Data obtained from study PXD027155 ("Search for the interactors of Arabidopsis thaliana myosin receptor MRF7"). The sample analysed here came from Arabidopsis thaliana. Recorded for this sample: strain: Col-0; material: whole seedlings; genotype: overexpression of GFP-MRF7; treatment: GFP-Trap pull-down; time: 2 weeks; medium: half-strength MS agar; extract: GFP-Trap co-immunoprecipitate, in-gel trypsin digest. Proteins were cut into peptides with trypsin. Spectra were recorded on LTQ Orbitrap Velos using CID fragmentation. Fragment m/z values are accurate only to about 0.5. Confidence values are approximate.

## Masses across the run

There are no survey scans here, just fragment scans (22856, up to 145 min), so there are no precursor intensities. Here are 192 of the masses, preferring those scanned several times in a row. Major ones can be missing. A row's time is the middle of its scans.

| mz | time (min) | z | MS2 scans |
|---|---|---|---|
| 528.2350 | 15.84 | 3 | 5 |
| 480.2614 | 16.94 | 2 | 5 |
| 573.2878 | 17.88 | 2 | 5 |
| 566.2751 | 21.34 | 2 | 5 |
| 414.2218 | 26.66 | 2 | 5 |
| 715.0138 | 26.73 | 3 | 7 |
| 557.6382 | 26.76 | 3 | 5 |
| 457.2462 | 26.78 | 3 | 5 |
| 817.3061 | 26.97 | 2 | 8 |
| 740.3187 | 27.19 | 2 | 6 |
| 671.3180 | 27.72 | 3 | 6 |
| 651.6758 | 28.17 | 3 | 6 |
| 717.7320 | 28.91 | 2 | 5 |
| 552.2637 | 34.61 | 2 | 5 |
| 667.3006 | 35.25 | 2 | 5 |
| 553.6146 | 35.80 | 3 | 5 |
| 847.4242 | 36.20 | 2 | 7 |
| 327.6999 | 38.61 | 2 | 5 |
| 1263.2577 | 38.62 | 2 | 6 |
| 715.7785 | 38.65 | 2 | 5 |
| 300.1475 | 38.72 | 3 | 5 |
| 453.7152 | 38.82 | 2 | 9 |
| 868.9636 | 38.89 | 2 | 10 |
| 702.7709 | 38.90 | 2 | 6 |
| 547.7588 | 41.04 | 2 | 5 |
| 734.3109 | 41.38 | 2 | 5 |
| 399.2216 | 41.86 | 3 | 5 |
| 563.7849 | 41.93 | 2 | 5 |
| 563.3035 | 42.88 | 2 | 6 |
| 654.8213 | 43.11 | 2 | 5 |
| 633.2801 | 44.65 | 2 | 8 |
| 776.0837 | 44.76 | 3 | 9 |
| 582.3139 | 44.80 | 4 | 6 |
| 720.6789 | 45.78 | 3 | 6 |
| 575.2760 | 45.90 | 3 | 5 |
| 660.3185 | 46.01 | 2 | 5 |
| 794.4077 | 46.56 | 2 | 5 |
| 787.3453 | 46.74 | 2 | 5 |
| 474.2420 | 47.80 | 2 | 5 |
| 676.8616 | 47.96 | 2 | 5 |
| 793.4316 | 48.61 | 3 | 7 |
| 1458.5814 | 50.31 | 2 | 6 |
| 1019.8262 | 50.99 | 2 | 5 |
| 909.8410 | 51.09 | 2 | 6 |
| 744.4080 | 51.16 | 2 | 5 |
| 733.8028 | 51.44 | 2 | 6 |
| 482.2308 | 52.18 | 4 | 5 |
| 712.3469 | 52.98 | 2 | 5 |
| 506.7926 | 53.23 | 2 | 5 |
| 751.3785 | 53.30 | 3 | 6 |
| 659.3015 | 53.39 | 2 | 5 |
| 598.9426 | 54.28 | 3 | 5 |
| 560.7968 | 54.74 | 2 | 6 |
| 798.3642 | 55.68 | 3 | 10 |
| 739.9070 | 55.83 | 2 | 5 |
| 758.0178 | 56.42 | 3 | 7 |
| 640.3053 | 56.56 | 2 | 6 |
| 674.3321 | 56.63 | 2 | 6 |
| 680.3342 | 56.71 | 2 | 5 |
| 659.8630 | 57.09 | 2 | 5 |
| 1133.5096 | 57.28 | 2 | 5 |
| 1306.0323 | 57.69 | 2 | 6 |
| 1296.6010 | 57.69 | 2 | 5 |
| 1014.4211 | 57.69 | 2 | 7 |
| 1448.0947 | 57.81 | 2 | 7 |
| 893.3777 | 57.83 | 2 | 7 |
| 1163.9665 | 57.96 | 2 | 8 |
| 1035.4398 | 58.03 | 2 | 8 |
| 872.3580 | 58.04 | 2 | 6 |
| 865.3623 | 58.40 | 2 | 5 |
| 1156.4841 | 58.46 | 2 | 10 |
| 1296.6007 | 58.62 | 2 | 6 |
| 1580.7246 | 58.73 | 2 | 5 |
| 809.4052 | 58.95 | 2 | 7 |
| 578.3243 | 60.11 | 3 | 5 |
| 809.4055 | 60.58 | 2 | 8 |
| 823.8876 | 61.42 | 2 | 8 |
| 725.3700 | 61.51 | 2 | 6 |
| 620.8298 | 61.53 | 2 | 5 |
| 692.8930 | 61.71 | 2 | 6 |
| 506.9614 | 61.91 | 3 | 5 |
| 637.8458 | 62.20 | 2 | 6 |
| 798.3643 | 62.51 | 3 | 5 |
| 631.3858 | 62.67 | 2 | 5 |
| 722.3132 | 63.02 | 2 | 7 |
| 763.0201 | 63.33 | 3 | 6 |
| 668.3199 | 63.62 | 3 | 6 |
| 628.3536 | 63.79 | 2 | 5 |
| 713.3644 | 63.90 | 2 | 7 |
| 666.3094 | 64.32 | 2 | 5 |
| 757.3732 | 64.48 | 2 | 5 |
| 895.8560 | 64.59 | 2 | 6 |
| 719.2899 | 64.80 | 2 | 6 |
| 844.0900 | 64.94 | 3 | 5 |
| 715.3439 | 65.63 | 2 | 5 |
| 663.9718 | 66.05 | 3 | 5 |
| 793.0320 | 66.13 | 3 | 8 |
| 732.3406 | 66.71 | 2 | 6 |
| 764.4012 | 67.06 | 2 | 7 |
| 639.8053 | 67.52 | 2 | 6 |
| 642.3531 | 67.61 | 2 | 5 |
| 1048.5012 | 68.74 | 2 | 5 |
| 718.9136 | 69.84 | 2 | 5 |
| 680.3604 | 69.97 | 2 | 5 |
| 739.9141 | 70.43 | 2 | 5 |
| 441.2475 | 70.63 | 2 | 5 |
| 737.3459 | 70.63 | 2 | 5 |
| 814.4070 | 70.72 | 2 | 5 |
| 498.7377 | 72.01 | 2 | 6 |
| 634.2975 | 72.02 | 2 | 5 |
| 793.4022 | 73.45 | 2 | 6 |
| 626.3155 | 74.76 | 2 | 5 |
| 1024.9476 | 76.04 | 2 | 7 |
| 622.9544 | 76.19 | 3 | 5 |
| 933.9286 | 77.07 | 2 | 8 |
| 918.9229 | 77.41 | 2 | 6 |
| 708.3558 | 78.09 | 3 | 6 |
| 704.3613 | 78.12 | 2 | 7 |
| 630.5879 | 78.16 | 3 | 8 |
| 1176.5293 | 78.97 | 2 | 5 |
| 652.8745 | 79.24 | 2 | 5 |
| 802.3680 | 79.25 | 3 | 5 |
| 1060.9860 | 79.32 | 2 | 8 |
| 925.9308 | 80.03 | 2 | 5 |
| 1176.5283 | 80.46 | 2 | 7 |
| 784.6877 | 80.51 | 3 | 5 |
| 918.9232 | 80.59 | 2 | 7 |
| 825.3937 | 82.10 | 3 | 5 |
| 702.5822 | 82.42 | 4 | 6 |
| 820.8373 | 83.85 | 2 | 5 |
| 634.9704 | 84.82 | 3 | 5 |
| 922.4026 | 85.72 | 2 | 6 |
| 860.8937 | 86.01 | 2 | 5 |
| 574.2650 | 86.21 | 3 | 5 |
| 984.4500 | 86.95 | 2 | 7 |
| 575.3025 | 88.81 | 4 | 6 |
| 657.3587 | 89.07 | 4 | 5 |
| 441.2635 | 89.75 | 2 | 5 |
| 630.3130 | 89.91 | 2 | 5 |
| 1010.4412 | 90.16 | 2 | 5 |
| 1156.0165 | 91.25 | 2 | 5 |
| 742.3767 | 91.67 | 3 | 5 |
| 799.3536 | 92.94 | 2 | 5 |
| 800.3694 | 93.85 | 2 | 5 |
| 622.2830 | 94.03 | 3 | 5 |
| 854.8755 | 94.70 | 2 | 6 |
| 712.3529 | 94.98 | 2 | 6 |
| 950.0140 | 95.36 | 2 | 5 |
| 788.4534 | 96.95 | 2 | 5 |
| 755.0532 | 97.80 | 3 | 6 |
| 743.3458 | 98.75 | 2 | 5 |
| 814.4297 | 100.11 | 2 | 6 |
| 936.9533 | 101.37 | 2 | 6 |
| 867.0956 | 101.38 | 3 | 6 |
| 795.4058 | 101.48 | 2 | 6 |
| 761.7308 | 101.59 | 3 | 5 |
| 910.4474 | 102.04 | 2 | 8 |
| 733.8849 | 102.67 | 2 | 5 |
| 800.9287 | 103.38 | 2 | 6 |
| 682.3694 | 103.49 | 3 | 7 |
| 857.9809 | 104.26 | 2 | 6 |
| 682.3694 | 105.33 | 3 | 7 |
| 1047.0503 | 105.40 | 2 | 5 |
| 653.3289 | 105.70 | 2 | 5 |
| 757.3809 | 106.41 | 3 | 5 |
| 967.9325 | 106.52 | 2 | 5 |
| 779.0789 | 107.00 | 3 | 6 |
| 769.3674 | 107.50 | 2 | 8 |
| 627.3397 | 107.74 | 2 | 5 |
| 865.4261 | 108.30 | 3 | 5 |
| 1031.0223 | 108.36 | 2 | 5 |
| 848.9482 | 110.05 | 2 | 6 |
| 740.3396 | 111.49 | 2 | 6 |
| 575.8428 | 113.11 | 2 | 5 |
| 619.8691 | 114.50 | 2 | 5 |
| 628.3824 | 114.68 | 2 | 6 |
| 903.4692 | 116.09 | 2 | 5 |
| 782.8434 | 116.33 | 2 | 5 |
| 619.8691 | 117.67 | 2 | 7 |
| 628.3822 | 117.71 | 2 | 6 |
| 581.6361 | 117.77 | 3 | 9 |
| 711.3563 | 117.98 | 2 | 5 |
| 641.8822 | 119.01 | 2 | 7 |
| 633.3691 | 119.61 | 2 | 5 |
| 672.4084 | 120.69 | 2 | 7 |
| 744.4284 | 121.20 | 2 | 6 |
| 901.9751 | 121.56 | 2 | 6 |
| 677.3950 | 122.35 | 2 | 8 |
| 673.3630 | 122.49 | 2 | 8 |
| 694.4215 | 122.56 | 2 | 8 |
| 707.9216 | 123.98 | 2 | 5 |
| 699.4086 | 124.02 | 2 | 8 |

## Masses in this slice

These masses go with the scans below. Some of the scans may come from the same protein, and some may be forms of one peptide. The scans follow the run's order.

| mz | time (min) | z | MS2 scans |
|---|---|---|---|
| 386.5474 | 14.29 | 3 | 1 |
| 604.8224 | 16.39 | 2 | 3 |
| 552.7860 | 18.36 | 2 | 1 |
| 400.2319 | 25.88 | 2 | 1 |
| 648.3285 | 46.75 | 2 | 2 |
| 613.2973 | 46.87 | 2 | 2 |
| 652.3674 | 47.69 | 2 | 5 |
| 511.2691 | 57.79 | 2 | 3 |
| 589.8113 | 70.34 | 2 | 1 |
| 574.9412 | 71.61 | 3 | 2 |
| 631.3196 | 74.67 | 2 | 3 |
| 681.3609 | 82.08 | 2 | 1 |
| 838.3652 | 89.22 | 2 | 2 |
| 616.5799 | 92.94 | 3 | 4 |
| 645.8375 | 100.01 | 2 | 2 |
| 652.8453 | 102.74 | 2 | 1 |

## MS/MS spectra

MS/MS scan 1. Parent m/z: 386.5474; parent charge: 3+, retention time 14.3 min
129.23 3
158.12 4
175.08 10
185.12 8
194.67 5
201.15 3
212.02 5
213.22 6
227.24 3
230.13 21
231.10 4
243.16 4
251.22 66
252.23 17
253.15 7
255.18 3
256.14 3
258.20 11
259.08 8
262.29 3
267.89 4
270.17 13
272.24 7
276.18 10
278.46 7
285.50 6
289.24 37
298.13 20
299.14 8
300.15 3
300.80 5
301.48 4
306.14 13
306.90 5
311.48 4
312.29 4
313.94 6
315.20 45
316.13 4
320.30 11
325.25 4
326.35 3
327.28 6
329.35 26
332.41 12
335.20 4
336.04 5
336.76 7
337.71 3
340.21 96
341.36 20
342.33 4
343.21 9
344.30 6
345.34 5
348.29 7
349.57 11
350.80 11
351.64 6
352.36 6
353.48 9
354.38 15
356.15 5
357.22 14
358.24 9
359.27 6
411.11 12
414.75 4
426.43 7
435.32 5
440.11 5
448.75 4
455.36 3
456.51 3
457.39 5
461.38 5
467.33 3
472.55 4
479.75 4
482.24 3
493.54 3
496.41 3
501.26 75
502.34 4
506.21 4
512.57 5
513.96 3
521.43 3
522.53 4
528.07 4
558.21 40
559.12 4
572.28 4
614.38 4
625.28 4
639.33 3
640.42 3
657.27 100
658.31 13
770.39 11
Interpreted peaks: 175.08 y1, 243.16 b2, 251.22 b4²⁺ or y4²⁺, 289.24 y2, 320.30 b6-H2O²⁺ or y6-H2O²⁺, 329.35 y6²⁺ or b6²⁺, 501.26 y4, 502.34 y4+i, 558.21 b5, 559.12 b5+i, 657.27 b6 or y6, 770.39 b7
Rank 1: KNEEGVIVNR (possible)

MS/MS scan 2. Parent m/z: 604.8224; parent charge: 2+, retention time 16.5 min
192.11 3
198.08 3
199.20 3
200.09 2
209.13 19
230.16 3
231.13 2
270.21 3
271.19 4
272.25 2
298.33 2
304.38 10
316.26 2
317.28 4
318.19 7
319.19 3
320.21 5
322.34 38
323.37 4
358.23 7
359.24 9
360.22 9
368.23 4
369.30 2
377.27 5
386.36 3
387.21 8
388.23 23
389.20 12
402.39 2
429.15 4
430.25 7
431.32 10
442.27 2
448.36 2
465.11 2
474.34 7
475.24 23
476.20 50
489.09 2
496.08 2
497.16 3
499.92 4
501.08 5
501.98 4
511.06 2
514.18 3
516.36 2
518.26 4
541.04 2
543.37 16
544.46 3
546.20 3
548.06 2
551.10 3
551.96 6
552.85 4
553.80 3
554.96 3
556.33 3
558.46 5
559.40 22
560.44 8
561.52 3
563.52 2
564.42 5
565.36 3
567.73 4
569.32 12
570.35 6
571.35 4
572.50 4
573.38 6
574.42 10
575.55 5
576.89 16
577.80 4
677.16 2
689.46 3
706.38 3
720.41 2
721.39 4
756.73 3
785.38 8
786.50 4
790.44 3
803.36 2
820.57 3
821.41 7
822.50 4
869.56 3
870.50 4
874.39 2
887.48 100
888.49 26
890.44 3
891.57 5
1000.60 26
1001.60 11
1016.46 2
Interpreted peaks: 209.13 b2, 304.38 b6²⁺ or b3-H2O, 318.19 y3, 322.34 b3, 389.20 y4, 569.32 y11²⁺, 706.38 b7, 790.44 y8, 870.50 y9-NH3, 887.48 y9, 888.49 y9+i, 891.57 b9, 1000.60 y10, 1001.60 y10+i
Rank 1: AHLPTSVNANGK (confident)

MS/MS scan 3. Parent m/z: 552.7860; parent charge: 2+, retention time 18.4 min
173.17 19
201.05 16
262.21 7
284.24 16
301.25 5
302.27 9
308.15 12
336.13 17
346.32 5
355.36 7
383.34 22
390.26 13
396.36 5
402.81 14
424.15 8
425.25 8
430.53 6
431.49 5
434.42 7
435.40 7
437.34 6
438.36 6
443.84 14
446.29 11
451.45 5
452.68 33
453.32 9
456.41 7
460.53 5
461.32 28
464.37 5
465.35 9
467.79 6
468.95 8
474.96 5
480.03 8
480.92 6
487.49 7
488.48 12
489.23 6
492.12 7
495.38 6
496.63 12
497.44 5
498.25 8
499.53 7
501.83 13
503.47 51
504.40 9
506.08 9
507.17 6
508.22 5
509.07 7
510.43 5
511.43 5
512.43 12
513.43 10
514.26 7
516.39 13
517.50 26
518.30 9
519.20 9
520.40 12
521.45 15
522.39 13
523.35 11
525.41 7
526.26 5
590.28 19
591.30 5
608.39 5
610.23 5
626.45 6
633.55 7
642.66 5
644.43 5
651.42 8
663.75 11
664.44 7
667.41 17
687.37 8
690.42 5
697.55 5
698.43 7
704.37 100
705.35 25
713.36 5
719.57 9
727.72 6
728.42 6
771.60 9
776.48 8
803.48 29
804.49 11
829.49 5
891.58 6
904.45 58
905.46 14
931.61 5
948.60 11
Interpreted peaks: 173.17 a2, 201.05 b2, 262.21 y2, 284.24 b3-H2O, 302.27 b3, 383.34 b4-H2O, 390.26 y3, 452.68 y8²⁺, 461.32 y4, 498.25 b5-NH3, 590.28 y5, 591.30 y5+i, 626.45 b6-H2O, 644.43 b6, 687.37 y6-NH3 or a7, 698.43 b7-NH3, 704.37 y6, 705.35 y6+i, 803.48 y7, 804.49 y7+i, 904.45 y8, 905.46 y8+i
Rank 1: SITVNEAQSR (confident)

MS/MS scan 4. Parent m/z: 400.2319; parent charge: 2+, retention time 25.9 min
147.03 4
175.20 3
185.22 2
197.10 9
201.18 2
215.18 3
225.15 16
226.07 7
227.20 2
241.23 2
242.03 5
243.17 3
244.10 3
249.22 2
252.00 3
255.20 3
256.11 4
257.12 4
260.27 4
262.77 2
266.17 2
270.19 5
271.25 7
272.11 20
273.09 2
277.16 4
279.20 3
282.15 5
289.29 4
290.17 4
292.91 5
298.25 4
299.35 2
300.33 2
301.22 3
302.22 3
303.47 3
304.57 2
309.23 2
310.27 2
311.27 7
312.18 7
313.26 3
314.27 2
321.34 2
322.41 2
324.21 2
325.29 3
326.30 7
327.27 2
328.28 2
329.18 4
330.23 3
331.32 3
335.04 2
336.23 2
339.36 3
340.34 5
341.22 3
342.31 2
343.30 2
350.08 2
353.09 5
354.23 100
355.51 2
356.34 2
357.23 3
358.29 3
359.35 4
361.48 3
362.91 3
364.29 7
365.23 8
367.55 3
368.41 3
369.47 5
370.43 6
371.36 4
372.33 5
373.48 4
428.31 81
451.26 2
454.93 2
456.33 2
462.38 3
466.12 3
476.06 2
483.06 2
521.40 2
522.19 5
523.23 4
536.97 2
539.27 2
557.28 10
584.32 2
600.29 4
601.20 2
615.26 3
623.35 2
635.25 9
Interpreted peaks: none
Rank 1: none found

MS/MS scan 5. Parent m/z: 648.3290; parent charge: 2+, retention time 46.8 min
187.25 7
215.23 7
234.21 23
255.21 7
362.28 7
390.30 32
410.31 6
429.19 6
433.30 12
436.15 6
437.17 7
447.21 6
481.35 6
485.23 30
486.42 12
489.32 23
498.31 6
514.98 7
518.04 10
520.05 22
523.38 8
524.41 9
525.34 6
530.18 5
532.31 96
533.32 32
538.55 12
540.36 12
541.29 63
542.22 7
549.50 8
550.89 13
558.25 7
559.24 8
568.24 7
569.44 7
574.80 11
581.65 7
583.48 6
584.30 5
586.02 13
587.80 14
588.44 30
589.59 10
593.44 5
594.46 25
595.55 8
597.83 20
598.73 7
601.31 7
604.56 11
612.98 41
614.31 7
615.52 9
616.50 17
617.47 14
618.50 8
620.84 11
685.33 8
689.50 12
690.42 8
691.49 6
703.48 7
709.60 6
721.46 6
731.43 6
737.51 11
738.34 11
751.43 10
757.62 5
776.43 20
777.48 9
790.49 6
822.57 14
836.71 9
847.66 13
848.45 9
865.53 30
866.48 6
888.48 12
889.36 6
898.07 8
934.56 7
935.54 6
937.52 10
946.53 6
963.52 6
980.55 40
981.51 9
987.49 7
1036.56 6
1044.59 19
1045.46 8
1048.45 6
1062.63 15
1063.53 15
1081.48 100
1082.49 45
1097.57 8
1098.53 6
Interpreted peaks: 187.25 a2, 215.23 b2, 234.21 y2, 390.30 y4, 433.30 y8²⁺, 489.32 y5, 541.29 y10²⁺, 588.44 y6, 589.59 y6+i, 597.83 y11²⁺, 751.43 y7, 790.49 b7-NH3, 865.53 y8, 866.48 y8+i, 888.48 b8-H2O, 946.53 b9-NH3, 980.55 y9, 981.51 y9+i, 1044.59 b10-H2O, 1062.63 b10, 1081.48 y10, 1082.49 y10+i
Rank 1: TLTDNM[Dioxidation]VVGVSK (probable)

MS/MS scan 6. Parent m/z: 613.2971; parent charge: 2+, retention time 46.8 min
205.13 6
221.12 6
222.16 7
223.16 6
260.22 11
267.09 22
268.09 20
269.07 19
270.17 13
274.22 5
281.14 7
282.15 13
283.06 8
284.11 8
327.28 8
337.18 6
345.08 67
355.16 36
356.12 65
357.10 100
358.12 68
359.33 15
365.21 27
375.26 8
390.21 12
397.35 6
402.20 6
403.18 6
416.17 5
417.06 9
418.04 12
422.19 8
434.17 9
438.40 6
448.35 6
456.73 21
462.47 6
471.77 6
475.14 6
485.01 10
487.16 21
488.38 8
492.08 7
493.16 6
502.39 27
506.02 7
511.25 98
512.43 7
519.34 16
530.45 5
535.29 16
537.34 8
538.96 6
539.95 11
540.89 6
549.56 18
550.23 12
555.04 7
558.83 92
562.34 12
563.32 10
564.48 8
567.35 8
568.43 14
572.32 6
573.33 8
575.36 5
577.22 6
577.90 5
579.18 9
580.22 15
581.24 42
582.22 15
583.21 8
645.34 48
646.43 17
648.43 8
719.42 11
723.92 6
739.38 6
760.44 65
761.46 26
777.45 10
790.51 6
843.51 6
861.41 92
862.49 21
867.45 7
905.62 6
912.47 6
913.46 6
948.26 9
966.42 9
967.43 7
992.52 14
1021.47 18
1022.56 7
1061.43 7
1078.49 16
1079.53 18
Interpreted peaks: 205.13 b2, 260.22 y2, 337.18 a3, 365.21 b3, 487.16 y4, 511.25 y9²⁺, 539.95 y10²⁺, 581.24 b5, 582.22 b5+i, 645.34 y6, 646.43 y6+i, 739.38 b7, 760.44 y7, 761.46 y7+i, 843.51 y8-H2O, 861.41 y8, 862.49 y8+i, 867.45 b8, 948.26 b9-H2O, 966.42 b9, 1021.47 y9, 1022.56 y9+i, 1078.49 y10, 1079.53 b10
Rank 1: FGC[Carbamidomethyl]TDSAQVLK (confident)

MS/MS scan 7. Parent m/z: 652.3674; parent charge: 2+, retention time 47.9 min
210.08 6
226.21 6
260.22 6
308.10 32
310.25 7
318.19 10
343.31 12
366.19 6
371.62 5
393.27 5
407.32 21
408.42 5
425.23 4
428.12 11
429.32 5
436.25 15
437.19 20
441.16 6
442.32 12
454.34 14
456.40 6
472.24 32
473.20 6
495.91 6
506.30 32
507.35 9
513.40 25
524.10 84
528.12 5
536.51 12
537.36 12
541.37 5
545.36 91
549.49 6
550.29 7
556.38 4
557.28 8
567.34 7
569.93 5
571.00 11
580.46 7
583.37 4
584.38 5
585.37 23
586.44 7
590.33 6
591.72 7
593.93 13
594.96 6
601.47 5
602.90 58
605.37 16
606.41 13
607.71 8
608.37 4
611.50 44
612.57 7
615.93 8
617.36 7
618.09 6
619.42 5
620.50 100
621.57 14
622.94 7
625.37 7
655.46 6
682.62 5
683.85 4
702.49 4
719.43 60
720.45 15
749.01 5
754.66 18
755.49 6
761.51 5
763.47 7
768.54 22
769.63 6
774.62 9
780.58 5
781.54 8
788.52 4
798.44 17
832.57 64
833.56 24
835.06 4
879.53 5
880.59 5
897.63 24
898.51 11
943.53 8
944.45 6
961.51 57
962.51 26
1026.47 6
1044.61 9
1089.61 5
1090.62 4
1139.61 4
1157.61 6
Interpreted peaks: 260.22 y2, 343.31 b3, 407.32 y3, 408.42 y3+i, 454.34 b4-H2O, 472.24 b4, 473.20 b4+i, 506.30 y4, 507.35 y4+i, 536.51 y9-H2O²⁺, 545.36 y9²⁺, 567.34 b5-H2O, 585.37 b5, 586.44 b5+i, 593.93 y10-H2O²⁺, 602.90 y10²⁺, 605.37 y5, 702.49 y6-NH3, 719.43 y6, 720.45 y6+i, 798.44 b7, 832.57 y7, 833.56 y7+i, 879.53 b8-H2O, 897.63 b8, 898.51 b8+i, 943.53 y8-H2O, 961.51 y8, 962.51 y8+i, 1026.47 b9-H2O, 1044.61 b9, 1089.61 y9, 1090.62 y9+i, 1139.61 b10-H2O, 1157.61 b10
Rank 1: VDKELNVVM[Oxidation]IK (confident)

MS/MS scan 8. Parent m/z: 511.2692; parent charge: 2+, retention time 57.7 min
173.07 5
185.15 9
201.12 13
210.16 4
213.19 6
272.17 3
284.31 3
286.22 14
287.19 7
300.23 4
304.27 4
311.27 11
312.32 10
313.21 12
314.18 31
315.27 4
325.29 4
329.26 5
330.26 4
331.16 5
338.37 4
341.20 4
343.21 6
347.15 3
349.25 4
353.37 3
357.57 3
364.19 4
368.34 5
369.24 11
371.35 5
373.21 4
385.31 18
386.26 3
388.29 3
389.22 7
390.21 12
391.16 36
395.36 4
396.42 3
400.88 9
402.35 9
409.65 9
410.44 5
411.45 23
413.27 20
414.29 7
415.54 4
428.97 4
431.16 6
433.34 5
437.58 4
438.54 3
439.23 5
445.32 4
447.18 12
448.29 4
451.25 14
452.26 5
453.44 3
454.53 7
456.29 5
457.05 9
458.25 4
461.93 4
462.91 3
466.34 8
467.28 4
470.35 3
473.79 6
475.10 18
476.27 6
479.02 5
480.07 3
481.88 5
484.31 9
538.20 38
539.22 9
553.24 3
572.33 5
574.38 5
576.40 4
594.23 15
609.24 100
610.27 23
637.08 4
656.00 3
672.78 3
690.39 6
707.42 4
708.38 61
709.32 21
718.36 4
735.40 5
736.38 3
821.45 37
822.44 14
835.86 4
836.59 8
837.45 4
Interpreted peaks: 185.15 b2, 272.17 y2-H2O, 286.22 a3, 314.18 b3, 373.21 y3-H2O, 385.31 b4, 386.26 b4+i, 391.16 y3, 466.34 b5-H2O, 484.31 b5, 538.20 y4, 539.22 y4+i, 690.39 y6-H2O, 708.38 y6, 709.32 y6+i
Rank 1: AIEAVFTDR (probable) / AEIAVFTDR (unlikely)
The order of two neighbouring residues is in doubt.

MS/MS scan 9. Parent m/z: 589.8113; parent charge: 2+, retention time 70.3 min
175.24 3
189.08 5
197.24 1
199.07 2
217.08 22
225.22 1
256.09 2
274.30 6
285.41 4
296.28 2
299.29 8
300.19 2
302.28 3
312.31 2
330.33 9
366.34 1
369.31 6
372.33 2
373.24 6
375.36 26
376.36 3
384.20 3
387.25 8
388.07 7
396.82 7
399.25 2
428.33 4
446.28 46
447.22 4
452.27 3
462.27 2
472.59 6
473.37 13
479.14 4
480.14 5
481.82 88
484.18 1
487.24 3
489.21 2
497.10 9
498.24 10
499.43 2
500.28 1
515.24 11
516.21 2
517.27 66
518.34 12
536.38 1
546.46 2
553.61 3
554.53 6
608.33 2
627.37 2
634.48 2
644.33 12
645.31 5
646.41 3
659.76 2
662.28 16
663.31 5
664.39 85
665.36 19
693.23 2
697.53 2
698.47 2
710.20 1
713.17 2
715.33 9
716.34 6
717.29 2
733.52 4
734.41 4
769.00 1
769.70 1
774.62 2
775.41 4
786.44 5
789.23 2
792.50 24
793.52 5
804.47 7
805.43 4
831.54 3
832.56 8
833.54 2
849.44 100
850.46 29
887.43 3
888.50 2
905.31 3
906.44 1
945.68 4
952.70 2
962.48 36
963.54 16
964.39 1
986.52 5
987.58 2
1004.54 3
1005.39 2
Interpreted peaks: 175.24 y1, 189.08 a2, 217.08 b2, 274.30 y2, 330.33 b3, 375.36 y3, 376.36 y3+i, 387.25 b4, 428.33 y4-H2O, 446.28 y4, 447.22 y4+i, 481.82 y9²⁺, 487.24 a5, 498.24 b5-NH3, 499.43 b5-NH3+i, 515.24 b5, 516.21 b5+i, 517.27 y5, 518.34 y5+i, 644.33 b6-H2O, 662.28 b6, 663.31 b6+i, 664.39 y6, 665.36 y6+i, 715.33 b7-H2O, 775.41 y7-NH3, 786.44 b8-H2O, 792.50 y7, 793.52 y7+i, 804.47 b8, 805.43 b8+i, 831.54 y8-H2O, 849.44 y8, 850.46 y8+i, 887.43 b9-H2O, 962.48 y9, 963.54 y9+i, 986.52 b10-H2O, 1004.54 b10, 1005.39 b10+i
Rank 1: SEIGQFAATVR (confident)

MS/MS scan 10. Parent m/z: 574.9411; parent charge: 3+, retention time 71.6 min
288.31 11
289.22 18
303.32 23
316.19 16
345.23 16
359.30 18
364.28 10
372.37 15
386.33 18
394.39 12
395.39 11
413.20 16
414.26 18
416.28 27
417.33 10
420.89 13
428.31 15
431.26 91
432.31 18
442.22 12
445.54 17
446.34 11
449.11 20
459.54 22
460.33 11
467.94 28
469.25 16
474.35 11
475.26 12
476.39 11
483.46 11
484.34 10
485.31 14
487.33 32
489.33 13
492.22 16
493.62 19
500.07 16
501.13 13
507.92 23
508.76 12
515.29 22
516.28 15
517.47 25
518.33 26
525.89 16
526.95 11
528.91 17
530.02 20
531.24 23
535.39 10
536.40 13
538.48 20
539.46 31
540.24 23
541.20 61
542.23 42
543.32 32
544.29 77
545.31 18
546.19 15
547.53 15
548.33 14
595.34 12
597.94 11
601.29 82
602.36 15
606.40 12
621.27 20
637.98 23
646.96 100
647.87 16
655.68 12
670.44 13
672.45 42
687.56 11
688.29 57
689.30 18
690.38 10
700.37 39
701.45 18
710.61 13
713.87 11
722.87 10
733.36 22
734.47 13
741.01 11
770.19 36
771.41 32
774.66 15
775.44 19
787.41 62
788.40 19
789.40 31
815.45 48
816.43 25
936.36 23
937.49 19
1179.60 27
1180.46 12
Interpreted peaks: 303.32 y2, 414.26 y3-NH3, 431.26 y3, 432.31 y3+i, 442.22 b5-H2O, 467.94 y7²⁺, 518.33 y8²⁺, 544.29 y4, 545.31 y4+i, 646.96 b12²⁺, 672.45 y5, 688.29 b7, 689.30 b7+i, 787.41 y6, 788.40 y6+i, 789.40 b8, 936.36 b9, 1179.60 b11, 1180.46 b11+i
Rank 1: PGGM[Oxidation]TVETFDQLQQR (probable)

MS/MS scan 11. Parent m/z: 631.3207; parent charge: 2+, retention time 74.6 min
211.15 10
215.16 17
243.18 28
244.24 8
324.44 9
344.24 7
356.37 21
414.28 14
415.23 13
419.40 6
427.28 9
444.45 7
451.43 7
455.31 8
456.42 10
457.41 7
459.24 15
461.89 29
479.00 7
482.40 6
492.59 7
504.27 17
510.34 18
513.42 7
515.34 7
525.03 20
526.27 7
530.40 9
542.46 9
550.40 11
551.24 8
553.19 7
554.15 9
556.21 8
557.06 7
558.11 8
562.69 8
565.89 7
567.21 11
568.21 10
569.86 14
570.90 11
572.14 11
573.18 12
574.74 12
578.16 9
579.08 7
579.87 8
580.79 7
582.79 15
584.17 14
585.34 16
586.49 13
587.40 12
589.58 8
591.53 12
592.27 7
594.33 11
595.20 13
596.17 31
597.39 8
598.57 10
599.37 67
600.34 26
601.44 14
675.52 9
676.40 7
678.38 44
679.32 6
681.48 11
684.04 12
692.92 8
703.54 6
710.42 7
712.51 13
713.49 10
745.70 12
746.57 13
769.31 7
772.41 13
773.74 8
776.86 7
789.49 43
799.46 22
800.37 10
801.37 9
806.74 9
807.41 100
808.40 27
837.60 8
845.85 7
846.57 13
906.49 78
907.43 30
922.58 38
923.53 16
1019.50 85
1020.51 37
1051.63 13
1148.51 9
Interpreted peaks: 215.16 a2, 243.18 b2, 356.37 b3, 427.28 a4, 455.31 b4, 504.27 y4, 510.34 y8²⁺, 678.38 y5, 679.32 y5+i, 807.41 y6, 808.40 y6+i, 906.49 y7, 907.43 y7+i, 1019.50 y8, 1020.51 y8+i, 1148.51 y9
Rank 1: LEIVEC[Propionamide]DLEK (probable)

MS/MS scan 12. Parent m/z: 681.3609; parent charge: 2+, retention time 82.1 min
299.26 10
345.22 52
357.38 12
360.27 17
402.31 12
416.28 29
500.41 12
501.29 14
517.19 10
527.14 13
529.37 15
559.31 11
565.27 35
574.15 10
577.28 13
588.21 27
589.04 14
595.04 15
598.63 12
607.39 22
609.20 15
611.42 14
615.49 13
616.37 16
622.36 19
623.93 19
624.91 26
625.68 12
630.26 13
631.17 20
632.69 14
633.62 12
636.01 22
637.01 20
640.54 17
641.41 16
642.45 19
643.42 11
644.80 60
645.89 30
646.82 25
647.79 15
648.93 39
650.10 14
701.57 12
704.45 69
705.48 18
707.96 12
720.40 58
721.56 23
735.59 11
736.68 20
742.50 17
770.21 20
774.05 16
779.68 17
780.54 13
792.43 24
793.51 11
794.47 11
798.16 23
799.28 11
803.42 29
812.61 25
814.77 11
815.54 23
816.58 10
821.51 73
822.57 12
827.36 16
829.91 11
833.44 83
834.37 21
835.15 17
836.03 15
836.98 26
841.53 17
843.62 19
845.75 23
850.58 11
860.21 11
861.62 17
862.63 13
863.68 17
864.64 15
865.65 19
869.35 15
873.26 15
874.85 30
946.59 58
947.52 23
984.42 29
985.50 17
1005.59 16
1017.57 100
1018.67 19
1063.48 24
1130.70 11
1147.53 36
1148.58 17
Interpreted peaks: 345.22 b3, 357.38 y3, 416.28 b4, 501.29 a5, 529.37 b5, 607.39 y5, 704.45 y6, 705.48 y6+i, 833.44 y7, 834.37 y7+i, 946.59 y8, 947.52 y8+i, 1005.59 b9, 1017.57 y9, 1018.67 y9+i, 1130.70 y10
Rank 1: C[Propionamide]GIAIEPSYPIK (likely)

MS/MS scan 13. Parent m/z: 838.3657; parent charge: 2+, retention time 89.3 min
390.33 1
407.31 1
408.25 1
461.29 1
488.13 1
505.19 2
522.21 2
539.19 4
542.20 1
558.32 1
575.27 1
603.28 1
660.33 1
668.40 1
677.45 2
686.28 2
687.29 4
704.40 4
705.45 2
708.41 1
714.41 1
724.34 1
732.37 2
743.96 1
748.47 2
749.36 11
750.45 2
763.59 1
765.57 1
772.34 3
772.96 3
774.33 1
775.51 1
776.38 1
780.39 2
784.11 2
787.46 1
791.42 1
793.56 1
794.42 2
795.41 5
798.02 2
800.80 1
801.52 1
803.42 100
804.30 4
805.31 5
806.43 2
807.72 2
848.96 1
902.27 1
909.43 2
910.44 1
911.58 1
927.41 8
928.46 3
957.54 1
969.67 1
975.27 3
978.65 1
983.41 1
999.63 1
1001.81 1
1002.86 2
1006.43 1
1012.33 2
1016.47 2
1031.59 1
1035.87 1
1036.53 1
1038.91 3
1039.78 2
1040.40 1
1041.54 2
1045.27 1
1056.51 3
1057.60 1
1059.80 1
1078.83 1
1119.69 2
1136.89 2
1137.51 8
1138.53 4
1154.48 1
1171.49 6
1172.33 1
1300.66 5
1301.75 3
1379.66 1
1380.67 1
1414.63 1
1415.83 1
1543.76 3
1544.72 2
Interpreted peaks: 522.21 y4-NH3, 539.19 y4, 749.36 y6, 750.45 y6+i, 927.41 b9, 928.46 b9+i, 1056.51 y9, 1057.60 y9+i, 1137.51 b11, 1138.53 b11+i, 1171.49 y10, 1172.33 y10+i, 1300.66 b12, 1301.75 b12+i, 1543.76 b14, 1544.72 b14+i
Rank 1: YGANVDGYSPIYNEN (confident)

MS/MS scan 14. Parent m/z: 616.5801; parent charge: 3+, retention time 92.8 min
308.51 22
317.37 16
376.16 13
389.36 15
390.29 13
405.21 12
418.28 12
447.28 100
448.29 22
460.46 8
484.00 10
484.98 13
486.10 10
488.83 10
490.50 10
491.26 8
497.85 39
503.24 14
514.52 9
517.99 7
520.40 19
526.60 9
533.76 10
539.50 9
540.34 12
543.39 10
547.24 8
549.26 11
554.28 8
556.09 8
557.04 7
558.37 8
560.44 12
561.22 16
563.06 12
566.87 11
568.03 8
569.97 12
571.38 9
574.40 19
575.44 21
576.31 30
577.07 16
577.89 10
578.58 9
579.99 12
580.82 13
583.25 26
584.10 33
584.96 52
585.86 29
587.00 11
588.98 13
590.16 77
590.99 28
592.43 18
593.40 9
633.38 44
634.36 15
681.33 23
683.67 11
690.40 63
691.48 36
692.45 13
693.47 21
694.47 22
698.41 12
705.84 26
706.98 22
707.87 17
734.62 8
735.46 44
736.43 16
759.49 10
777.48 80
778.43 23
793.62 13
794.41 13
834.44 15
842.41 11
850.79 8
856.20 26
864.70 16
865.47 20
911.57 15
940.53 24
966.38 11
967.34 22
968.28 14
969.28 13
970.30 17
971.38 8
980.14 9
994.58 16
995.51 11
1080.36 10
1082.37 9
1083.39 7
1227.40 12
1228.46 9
Interpreted peaks: 376.16 y4
Rank 1: EGGGGYGGGEGGGYGGSGGGGGW selected as M+2 (possible)

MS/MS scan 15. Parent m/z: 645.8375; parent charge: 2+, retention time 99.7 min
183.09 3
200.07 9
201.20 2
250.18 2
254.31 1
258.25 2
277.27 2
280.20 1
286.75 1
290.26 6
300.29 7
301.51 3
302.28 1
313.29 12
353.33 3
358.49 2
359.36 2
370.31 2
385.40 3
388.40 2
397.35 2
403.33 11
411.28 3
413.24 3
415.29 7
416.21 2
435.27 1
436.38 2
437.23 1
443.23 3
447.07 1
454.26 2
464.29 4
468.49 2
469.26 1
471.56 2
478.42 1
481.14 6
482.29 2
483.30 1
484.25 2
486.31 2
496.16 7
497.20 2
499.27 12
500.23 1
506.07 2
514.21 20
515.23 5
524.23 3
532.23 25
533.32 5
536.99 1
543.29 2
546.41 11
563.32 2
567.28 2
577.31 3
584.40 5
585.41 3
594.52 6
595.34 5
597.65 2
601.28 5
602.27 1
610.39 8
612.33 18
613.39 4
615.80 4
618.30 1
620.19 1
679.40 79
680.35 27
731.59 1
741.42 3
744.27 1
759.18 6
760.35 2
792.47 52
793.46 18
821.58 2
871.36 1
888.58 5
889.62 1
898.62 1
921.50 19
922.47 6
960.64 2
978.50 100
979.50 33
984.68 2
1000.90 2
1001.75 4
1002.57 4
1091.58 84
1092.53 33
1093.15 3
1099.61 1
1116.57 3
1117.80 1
Interpreted peaks: 183.09 b2-NH3, 200.07 b2, 290.26 y2, 313.29 b3, 353.33 b4-NH3, 370.31 b4, 403.33 y3, 499.27 b5, 500.23 b5+i, 514.21 y4-H2O, 532.23 y4, 533.32 y4+i, 546.41 y9²⁺, 584.40 a6, 610.39 y10²⁺, 612.33 b6, 613.39 b6+i, 679.40 y5, 680.35 y5+i, 741.42 b7-H2O, 792.47 y6, 793.46 y6+i, 888.58 b8, 889.62 b8+i, 921.50 y7, 922.47 y7+i, 978.50 y8, 979.50 y8+i, 1091.58 y9, 1092.53 y9+i, 1116.57 b10
Rank 1: AQLGEIFELDR (confident)

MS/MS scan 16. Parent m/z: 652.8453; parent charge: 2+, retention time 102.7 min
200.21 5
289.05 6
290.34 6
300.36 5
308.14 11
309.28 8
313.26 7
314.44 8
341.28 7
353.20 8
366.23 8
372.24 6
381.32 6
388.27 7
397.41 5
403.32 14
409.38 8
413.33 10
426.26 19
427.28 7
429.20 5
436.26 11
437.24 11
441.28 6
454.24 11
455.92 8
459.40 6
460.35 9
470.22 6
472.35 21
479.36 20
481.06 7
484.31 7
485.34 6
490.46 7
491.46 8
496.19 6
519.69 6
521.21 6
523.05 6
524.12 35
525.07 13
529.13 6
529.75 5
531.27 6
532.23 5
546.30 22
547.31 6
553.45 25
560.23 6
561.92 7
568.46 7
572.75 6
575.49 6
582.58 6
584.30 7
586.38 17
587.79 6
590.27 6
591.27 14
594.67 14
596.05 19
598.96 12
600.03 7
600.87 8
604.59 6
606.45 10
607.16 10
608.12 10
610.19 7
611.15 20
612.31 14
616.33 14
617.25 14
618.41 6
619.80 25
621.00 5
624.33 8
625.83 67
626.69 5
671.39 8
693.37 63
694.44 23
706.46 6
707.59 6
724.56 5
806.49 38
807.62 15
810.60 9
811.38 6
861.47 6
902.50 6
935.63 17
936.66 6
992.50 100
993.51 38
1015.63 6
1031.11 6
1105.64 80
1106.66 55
Compared with scan 15, this peptide measures about 14.02 Da heavier. Shared peaks include scan 15's b2, b3 and y3. Moved by the same mass: that scan's b8 to 902.50, y4 to 546.30, y5 to 693.37, y6 to 806.49, y7 to 935.63.
Interpreted peaks: 200.21 b2, 313.26 b3, 353.20 b4-NH3, 403.32 y3, 546.30 y4, 547.31 y4+i, 553.45 y9²⁺, 693.37 y5, 694.44 y5+i, 806.49 y6, 807.62 y6+i, 902.50 b8, 935.63 y7, 936.66 y7+i, 992.50 y8, 993.51 y8+i, 1015.63 b9, 1105.64 y9, 1106.66 y9+i
Rank 1: AQLGEIFE[Methyl]LDR (probable)

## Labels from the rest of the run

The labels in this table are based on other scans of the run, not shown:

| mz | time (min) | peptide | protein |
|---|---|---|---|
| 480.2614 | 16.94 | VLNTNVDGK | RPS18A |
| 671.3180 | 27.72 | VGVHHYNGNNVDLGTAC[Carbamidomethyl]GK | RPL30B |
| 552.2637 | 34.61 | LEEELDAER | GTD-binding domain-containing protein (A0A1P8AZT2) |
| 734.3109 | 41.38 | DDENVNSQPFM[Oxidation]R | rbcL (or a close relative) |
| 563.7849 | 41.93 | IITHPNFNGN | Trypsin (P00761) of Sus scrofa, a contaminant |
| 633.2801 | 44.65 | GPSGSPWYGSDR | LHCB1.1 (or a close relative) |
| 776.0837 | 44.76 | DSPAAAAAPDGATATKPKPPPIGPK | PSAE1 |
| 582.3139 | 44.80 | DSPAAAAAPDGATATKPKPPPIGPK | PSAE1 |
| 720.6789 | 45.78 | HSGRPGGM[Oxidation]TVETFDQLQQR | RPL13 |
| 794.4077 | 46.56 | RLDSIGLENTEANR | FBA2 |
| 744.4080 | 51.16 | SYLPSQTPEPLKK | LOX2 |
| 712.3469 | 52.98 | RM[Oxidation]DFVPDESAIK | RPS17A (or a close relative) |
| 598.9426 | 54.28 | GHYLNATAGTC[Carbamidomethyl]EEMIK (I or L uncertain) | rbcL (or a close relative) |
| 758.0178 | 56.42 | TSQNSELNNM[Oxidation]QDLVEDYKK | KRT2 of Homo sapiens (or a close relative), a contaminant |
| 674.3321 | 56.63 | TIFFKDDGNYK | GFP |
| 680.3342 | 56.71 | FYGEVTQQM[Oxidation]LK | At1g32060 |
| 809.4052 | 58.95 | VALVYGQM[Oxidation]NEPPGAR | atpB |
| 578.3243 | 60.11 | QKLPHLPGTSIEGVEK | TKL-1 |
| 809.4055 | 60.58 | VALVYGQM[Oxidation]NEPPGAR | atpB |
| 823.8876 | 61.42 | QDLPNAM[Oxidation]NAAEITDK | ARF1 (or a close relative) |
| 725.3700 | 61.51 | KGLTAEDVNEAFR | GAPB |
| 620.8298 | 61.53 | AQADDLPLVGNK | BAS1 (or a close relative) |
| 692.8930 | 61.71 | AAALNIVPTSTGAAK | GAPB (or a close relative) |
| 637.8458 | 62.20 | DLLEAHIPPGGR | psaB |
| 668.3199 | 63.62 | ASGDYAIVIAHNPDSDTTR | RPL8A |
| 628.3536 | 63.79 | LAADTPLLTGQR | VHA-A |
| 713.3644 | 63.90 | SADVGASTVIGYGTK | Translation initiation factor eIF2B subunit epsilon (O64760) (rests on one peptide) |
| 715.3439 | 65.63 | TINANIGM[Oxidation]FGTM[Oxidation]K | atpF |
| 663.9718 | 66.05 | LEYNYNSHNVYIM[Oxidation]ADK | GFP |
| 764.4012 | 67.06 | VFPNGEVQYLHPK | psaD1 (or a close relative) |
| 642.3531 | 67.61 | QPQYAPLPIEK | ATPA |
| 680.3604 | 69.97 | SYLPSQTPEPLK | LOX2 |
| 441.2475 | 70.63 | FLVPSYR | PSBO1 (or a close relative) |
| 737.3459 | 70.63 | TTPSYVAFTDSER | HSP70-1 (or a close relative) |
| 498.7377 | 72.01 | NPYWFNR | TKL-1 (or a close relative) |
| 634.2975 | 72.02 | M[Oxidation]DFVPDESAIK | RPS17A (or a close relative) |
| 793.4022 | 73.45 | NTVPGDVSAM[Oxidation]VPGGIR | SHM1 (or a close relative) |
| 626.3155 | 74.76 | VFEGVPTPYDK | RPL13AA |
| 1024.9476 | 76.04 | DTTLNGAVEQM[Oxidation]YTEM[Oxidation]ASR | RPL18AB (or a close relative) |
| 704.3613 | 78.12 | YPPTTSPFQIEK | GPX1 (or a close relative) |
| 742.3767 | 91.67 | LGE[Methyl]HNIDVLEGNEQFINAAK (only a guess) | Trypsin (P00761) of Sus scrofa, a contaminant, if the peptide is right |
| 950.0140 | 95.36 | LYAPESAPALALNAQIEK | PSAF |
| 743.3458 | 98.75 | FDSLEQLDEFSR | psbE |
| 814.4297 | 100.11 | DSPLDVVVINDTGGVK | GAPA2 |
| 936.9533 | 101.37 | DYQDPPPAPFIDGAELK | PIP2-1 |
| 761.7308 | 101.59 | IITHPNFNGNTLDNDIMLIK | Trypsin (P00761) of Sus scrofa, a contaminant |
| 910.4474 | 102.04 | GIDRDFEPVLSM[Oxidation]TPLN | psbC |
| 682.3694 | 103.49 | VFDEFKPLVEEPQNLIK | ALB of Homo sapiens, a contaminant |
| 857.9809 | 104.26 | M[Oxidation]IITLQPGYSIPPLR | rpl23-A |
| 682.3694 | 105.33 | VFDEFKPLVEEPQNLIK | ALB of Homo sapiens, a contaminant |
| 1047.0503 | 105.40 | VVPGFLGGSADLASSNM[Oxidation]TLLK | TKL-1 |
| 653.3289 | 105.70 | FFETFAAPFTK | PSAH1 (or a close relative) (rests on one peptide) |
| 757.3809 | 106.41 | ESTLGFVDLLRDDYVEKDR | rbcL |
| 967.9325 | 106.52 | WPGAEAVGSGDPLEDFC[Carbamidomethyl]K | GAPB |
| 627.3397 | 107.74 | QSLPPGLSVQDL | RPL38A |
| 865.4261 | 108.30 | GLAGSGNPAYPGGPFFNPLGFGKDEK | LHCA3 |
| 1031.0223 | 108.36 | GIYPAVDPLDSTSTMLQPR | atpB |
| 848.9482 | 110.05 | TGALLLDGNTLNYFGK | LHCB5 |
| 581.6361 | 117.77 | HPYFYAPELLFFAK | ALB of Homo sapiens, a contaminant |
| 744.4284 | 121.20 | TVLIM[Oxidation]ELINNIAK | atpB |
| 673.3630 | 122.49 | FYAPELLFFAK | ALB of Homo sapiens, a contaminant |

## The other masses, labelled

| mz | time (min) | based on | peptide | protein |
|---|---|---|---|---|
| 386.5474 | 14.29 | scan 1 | KNEEGVIVNR (uncertain) | LFNR2, if the peptide is right |
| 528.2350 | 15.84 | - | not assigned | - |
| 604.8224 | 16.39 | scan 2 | AHLPTSVNANGK | CLH1 |
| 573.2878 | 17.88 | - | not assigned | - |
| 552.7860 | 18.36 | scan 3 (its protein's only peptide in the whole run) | SITVNEAQSR | RBG7 (rests on one peptide) |
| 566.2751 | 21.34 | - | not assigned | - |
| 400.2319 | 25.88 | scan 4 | not assigned | - |
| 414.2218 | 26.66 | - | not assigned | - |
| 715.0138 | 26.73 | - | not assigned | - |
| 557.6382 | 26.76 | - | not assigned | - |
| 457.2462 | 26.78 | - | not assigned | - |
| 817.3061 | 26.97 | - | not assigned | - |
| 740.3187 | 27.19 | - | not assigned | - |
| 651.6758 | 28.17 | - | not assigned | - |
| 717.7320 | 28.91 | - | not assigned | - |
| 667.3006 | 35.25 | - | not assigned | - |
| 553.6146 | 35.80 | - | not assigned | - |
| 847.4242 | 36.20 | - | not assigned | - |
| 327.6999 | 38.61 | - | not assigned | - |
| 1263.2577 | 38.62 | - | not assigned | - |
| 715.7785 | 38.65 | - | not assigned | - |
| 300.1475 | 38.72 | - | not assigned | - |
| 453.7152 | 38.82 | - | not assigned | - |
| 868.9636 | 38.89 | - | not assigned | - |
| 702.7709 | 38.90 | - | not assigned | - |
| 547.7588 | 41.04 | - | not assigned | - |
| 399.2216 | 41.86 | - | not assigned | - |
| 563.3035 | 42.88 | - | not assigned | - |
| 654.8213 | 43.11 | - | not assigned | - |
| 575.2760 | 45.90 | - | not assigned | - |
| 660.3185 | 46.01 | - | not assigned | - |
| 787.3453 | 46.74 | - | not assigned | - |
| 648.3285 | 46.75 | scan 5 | TLTDNM[Dioxidation]VVGVSK | RPL6 |
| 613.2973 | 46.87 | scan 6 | FGC[Carbamidomethyl]TDSAQVLK | RBCS-1A (or a close relative) |
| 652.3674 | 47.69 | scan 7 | VDKELNVVM[Oxidation]IK | RPL3A |
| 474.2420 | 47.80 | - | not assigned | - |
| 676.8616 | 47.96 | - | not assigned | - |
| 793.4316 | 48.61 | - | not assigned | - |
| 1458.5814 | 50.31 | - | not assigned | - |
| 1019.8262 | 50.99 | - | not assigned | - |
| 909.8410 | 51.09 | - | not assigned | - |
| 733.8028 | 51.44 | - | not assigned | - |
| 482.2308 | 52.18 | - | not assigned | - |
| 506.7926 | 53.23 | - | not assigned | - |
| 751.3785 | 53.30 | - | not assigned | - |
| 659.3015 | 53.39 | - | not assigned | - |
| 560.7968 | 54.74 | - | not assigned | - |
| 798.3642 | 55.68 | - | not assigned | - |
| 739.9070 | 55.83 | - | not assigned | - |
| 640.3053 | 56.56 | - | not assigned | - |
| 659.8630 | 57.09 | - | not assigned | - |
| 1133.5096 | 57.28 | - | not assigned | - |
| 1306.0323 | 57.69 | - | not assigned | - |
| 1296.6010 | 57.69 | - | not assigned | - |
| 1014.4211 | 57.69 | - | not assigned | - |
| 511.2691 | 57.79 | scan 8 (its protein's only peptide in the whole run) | AIEAVFTDR | SYP61 (rests on one peptide) |
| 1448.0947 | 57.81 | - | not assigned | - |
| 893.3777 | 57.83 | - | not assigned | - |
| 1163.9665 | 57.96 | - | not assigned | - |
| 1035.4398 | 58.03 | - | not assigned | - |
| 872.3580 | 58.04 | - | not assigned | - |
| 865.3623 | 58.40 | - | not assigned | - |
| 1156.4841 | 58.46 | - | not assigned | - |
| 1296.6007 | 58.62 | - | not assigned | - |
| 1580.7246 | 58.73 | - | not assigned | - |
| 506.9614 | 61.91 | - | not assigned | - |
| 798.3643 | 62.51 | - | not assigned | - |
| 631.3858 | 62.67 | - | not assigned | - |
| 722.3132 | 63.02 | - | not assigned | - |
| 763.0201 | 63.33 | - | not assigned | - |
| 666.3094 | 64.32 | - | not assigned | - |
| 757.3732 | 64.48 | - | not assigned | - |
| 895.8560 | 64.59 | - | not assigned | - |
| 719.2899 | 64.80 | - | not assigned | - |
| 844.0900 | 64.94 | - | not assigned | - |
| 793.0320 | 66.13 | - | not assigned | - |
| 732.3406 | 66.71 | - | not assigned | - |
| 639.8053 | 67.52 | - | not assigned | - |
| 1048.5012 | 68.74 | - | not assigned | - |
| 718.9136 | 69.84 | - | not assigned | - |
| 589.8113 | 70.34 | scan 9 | SEIGQFAATVR | RPL6 |
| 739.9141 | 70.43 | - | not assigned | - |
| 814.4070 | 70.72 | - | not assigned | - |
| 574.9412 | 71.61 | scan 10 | PGGM[Oxidation]TVETFDQLQQR | RPL13 |
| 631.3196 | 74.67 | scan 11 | LEIVEC[Propionamide]DLEK | TIC62 |
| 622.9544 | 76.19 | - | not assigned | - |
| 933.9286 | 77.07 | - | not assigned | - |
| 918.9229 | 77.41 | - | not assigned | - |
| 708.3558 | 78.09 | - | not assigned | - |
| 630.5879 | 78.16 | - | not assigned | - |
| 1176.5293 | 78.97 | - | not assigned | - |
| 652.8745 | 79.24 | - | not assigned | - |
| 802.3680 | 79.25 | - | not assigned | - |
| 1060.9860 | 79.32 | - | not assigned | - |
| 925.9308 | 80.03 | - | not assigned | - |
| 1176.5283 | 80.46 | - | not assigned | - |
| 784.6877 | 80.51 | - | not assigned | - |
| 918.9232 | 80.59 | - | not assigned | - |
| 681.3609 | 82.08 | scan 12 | C[Propionamide]GIAIEPSYPIK (uncertain) | RD21A, if the peptide is right |
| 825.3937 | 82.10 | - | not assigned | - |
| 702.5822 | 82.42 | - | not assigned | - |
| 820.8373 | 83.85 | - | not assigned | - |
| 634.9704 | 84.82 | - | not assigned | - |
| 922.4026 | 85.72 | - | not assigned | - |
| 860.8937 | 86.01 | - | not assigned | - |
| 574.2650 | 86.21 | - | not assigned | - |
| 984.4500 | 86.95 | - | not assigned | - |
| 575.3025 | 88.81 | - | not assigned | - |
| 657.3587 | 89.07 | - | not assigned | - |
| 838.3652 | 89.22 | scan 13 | YGANVDGYSPIYNEN | PSBR |
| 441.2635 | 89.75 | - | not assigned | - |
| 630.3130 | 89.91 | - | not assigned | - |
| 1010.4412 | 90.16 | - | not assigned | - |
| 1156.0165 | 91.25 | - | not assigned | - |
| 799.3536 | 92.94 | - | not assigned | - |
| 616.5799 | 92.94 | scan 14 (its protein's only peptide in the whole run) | EGGGGYGGGEGGGYGGSGGGGGW selected as M+2 (only a guess) | RBG7, if the peptide is right (rests on one peptide) |
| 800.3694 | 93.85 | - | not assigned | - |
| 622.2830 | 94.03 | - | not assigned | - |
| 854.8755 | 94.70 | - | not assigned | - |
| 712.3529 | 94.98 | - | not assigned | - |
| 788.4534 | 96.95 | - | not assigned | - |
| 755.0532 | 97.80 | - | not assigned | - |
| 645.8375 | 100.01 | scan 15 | AQLGEIFELDR | psbB |
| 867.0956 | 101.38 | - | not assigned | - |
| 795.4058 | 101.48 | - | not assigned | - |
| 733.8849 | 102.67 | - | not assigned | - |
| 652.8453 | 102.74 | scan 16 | AQLGEIFE[Methyl]LDR | psbB |
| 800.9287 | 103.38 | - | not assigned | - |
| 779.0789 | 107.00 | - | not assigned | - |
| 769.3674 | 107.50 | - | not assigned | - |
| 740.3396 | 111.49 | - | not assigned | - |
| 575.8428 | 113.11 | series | probably a PEG-type polymer or detergent, in a series with steps of C2H4O | - |
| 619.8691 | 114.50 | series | probably a PEG-type polymer or detergent, in a series with steps of C2H4O | - |
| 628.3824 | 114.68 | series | probably a PEG-type polymer or detergent, in a series with steps of C2H4O | - |
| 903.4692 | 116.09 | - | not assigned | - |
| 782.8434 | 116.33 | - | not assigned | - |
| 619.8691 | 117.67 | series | probably a PEG-type polymer or detergent, in a series with steps of C2H4O | - |
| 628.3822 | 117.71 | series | probably a PEG-type polymer or detergent, in a series with steps of C2H4O | - |
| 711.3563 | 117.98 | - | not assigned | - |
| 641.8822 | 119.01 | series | probably a PEG-type polymer or detergent, in a series with steps of C2H4O | - |
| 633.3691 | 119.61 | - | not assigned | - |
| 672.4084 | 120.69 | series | probably a PEG-type polymer or detergent, in a series with steps of C2H4O | - |
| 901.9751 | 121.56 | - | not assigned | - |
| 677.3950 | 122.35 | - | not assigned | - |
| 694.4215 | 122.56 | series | probably a PEG-type polymer or detergent, in a series with steps of C2H4O | - |
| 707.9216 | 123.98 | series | probably a PEG-type polymer or detergent, in a series with steps of C2H4O | - |
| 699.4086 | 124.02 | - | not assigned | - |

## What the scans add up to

- Scans 5 and 9: 2 peptides of Large ribosomal subunit protein uL6c (RPL6, O23049). These scans cover residues 113-124 and 182-192 of its 223 residues.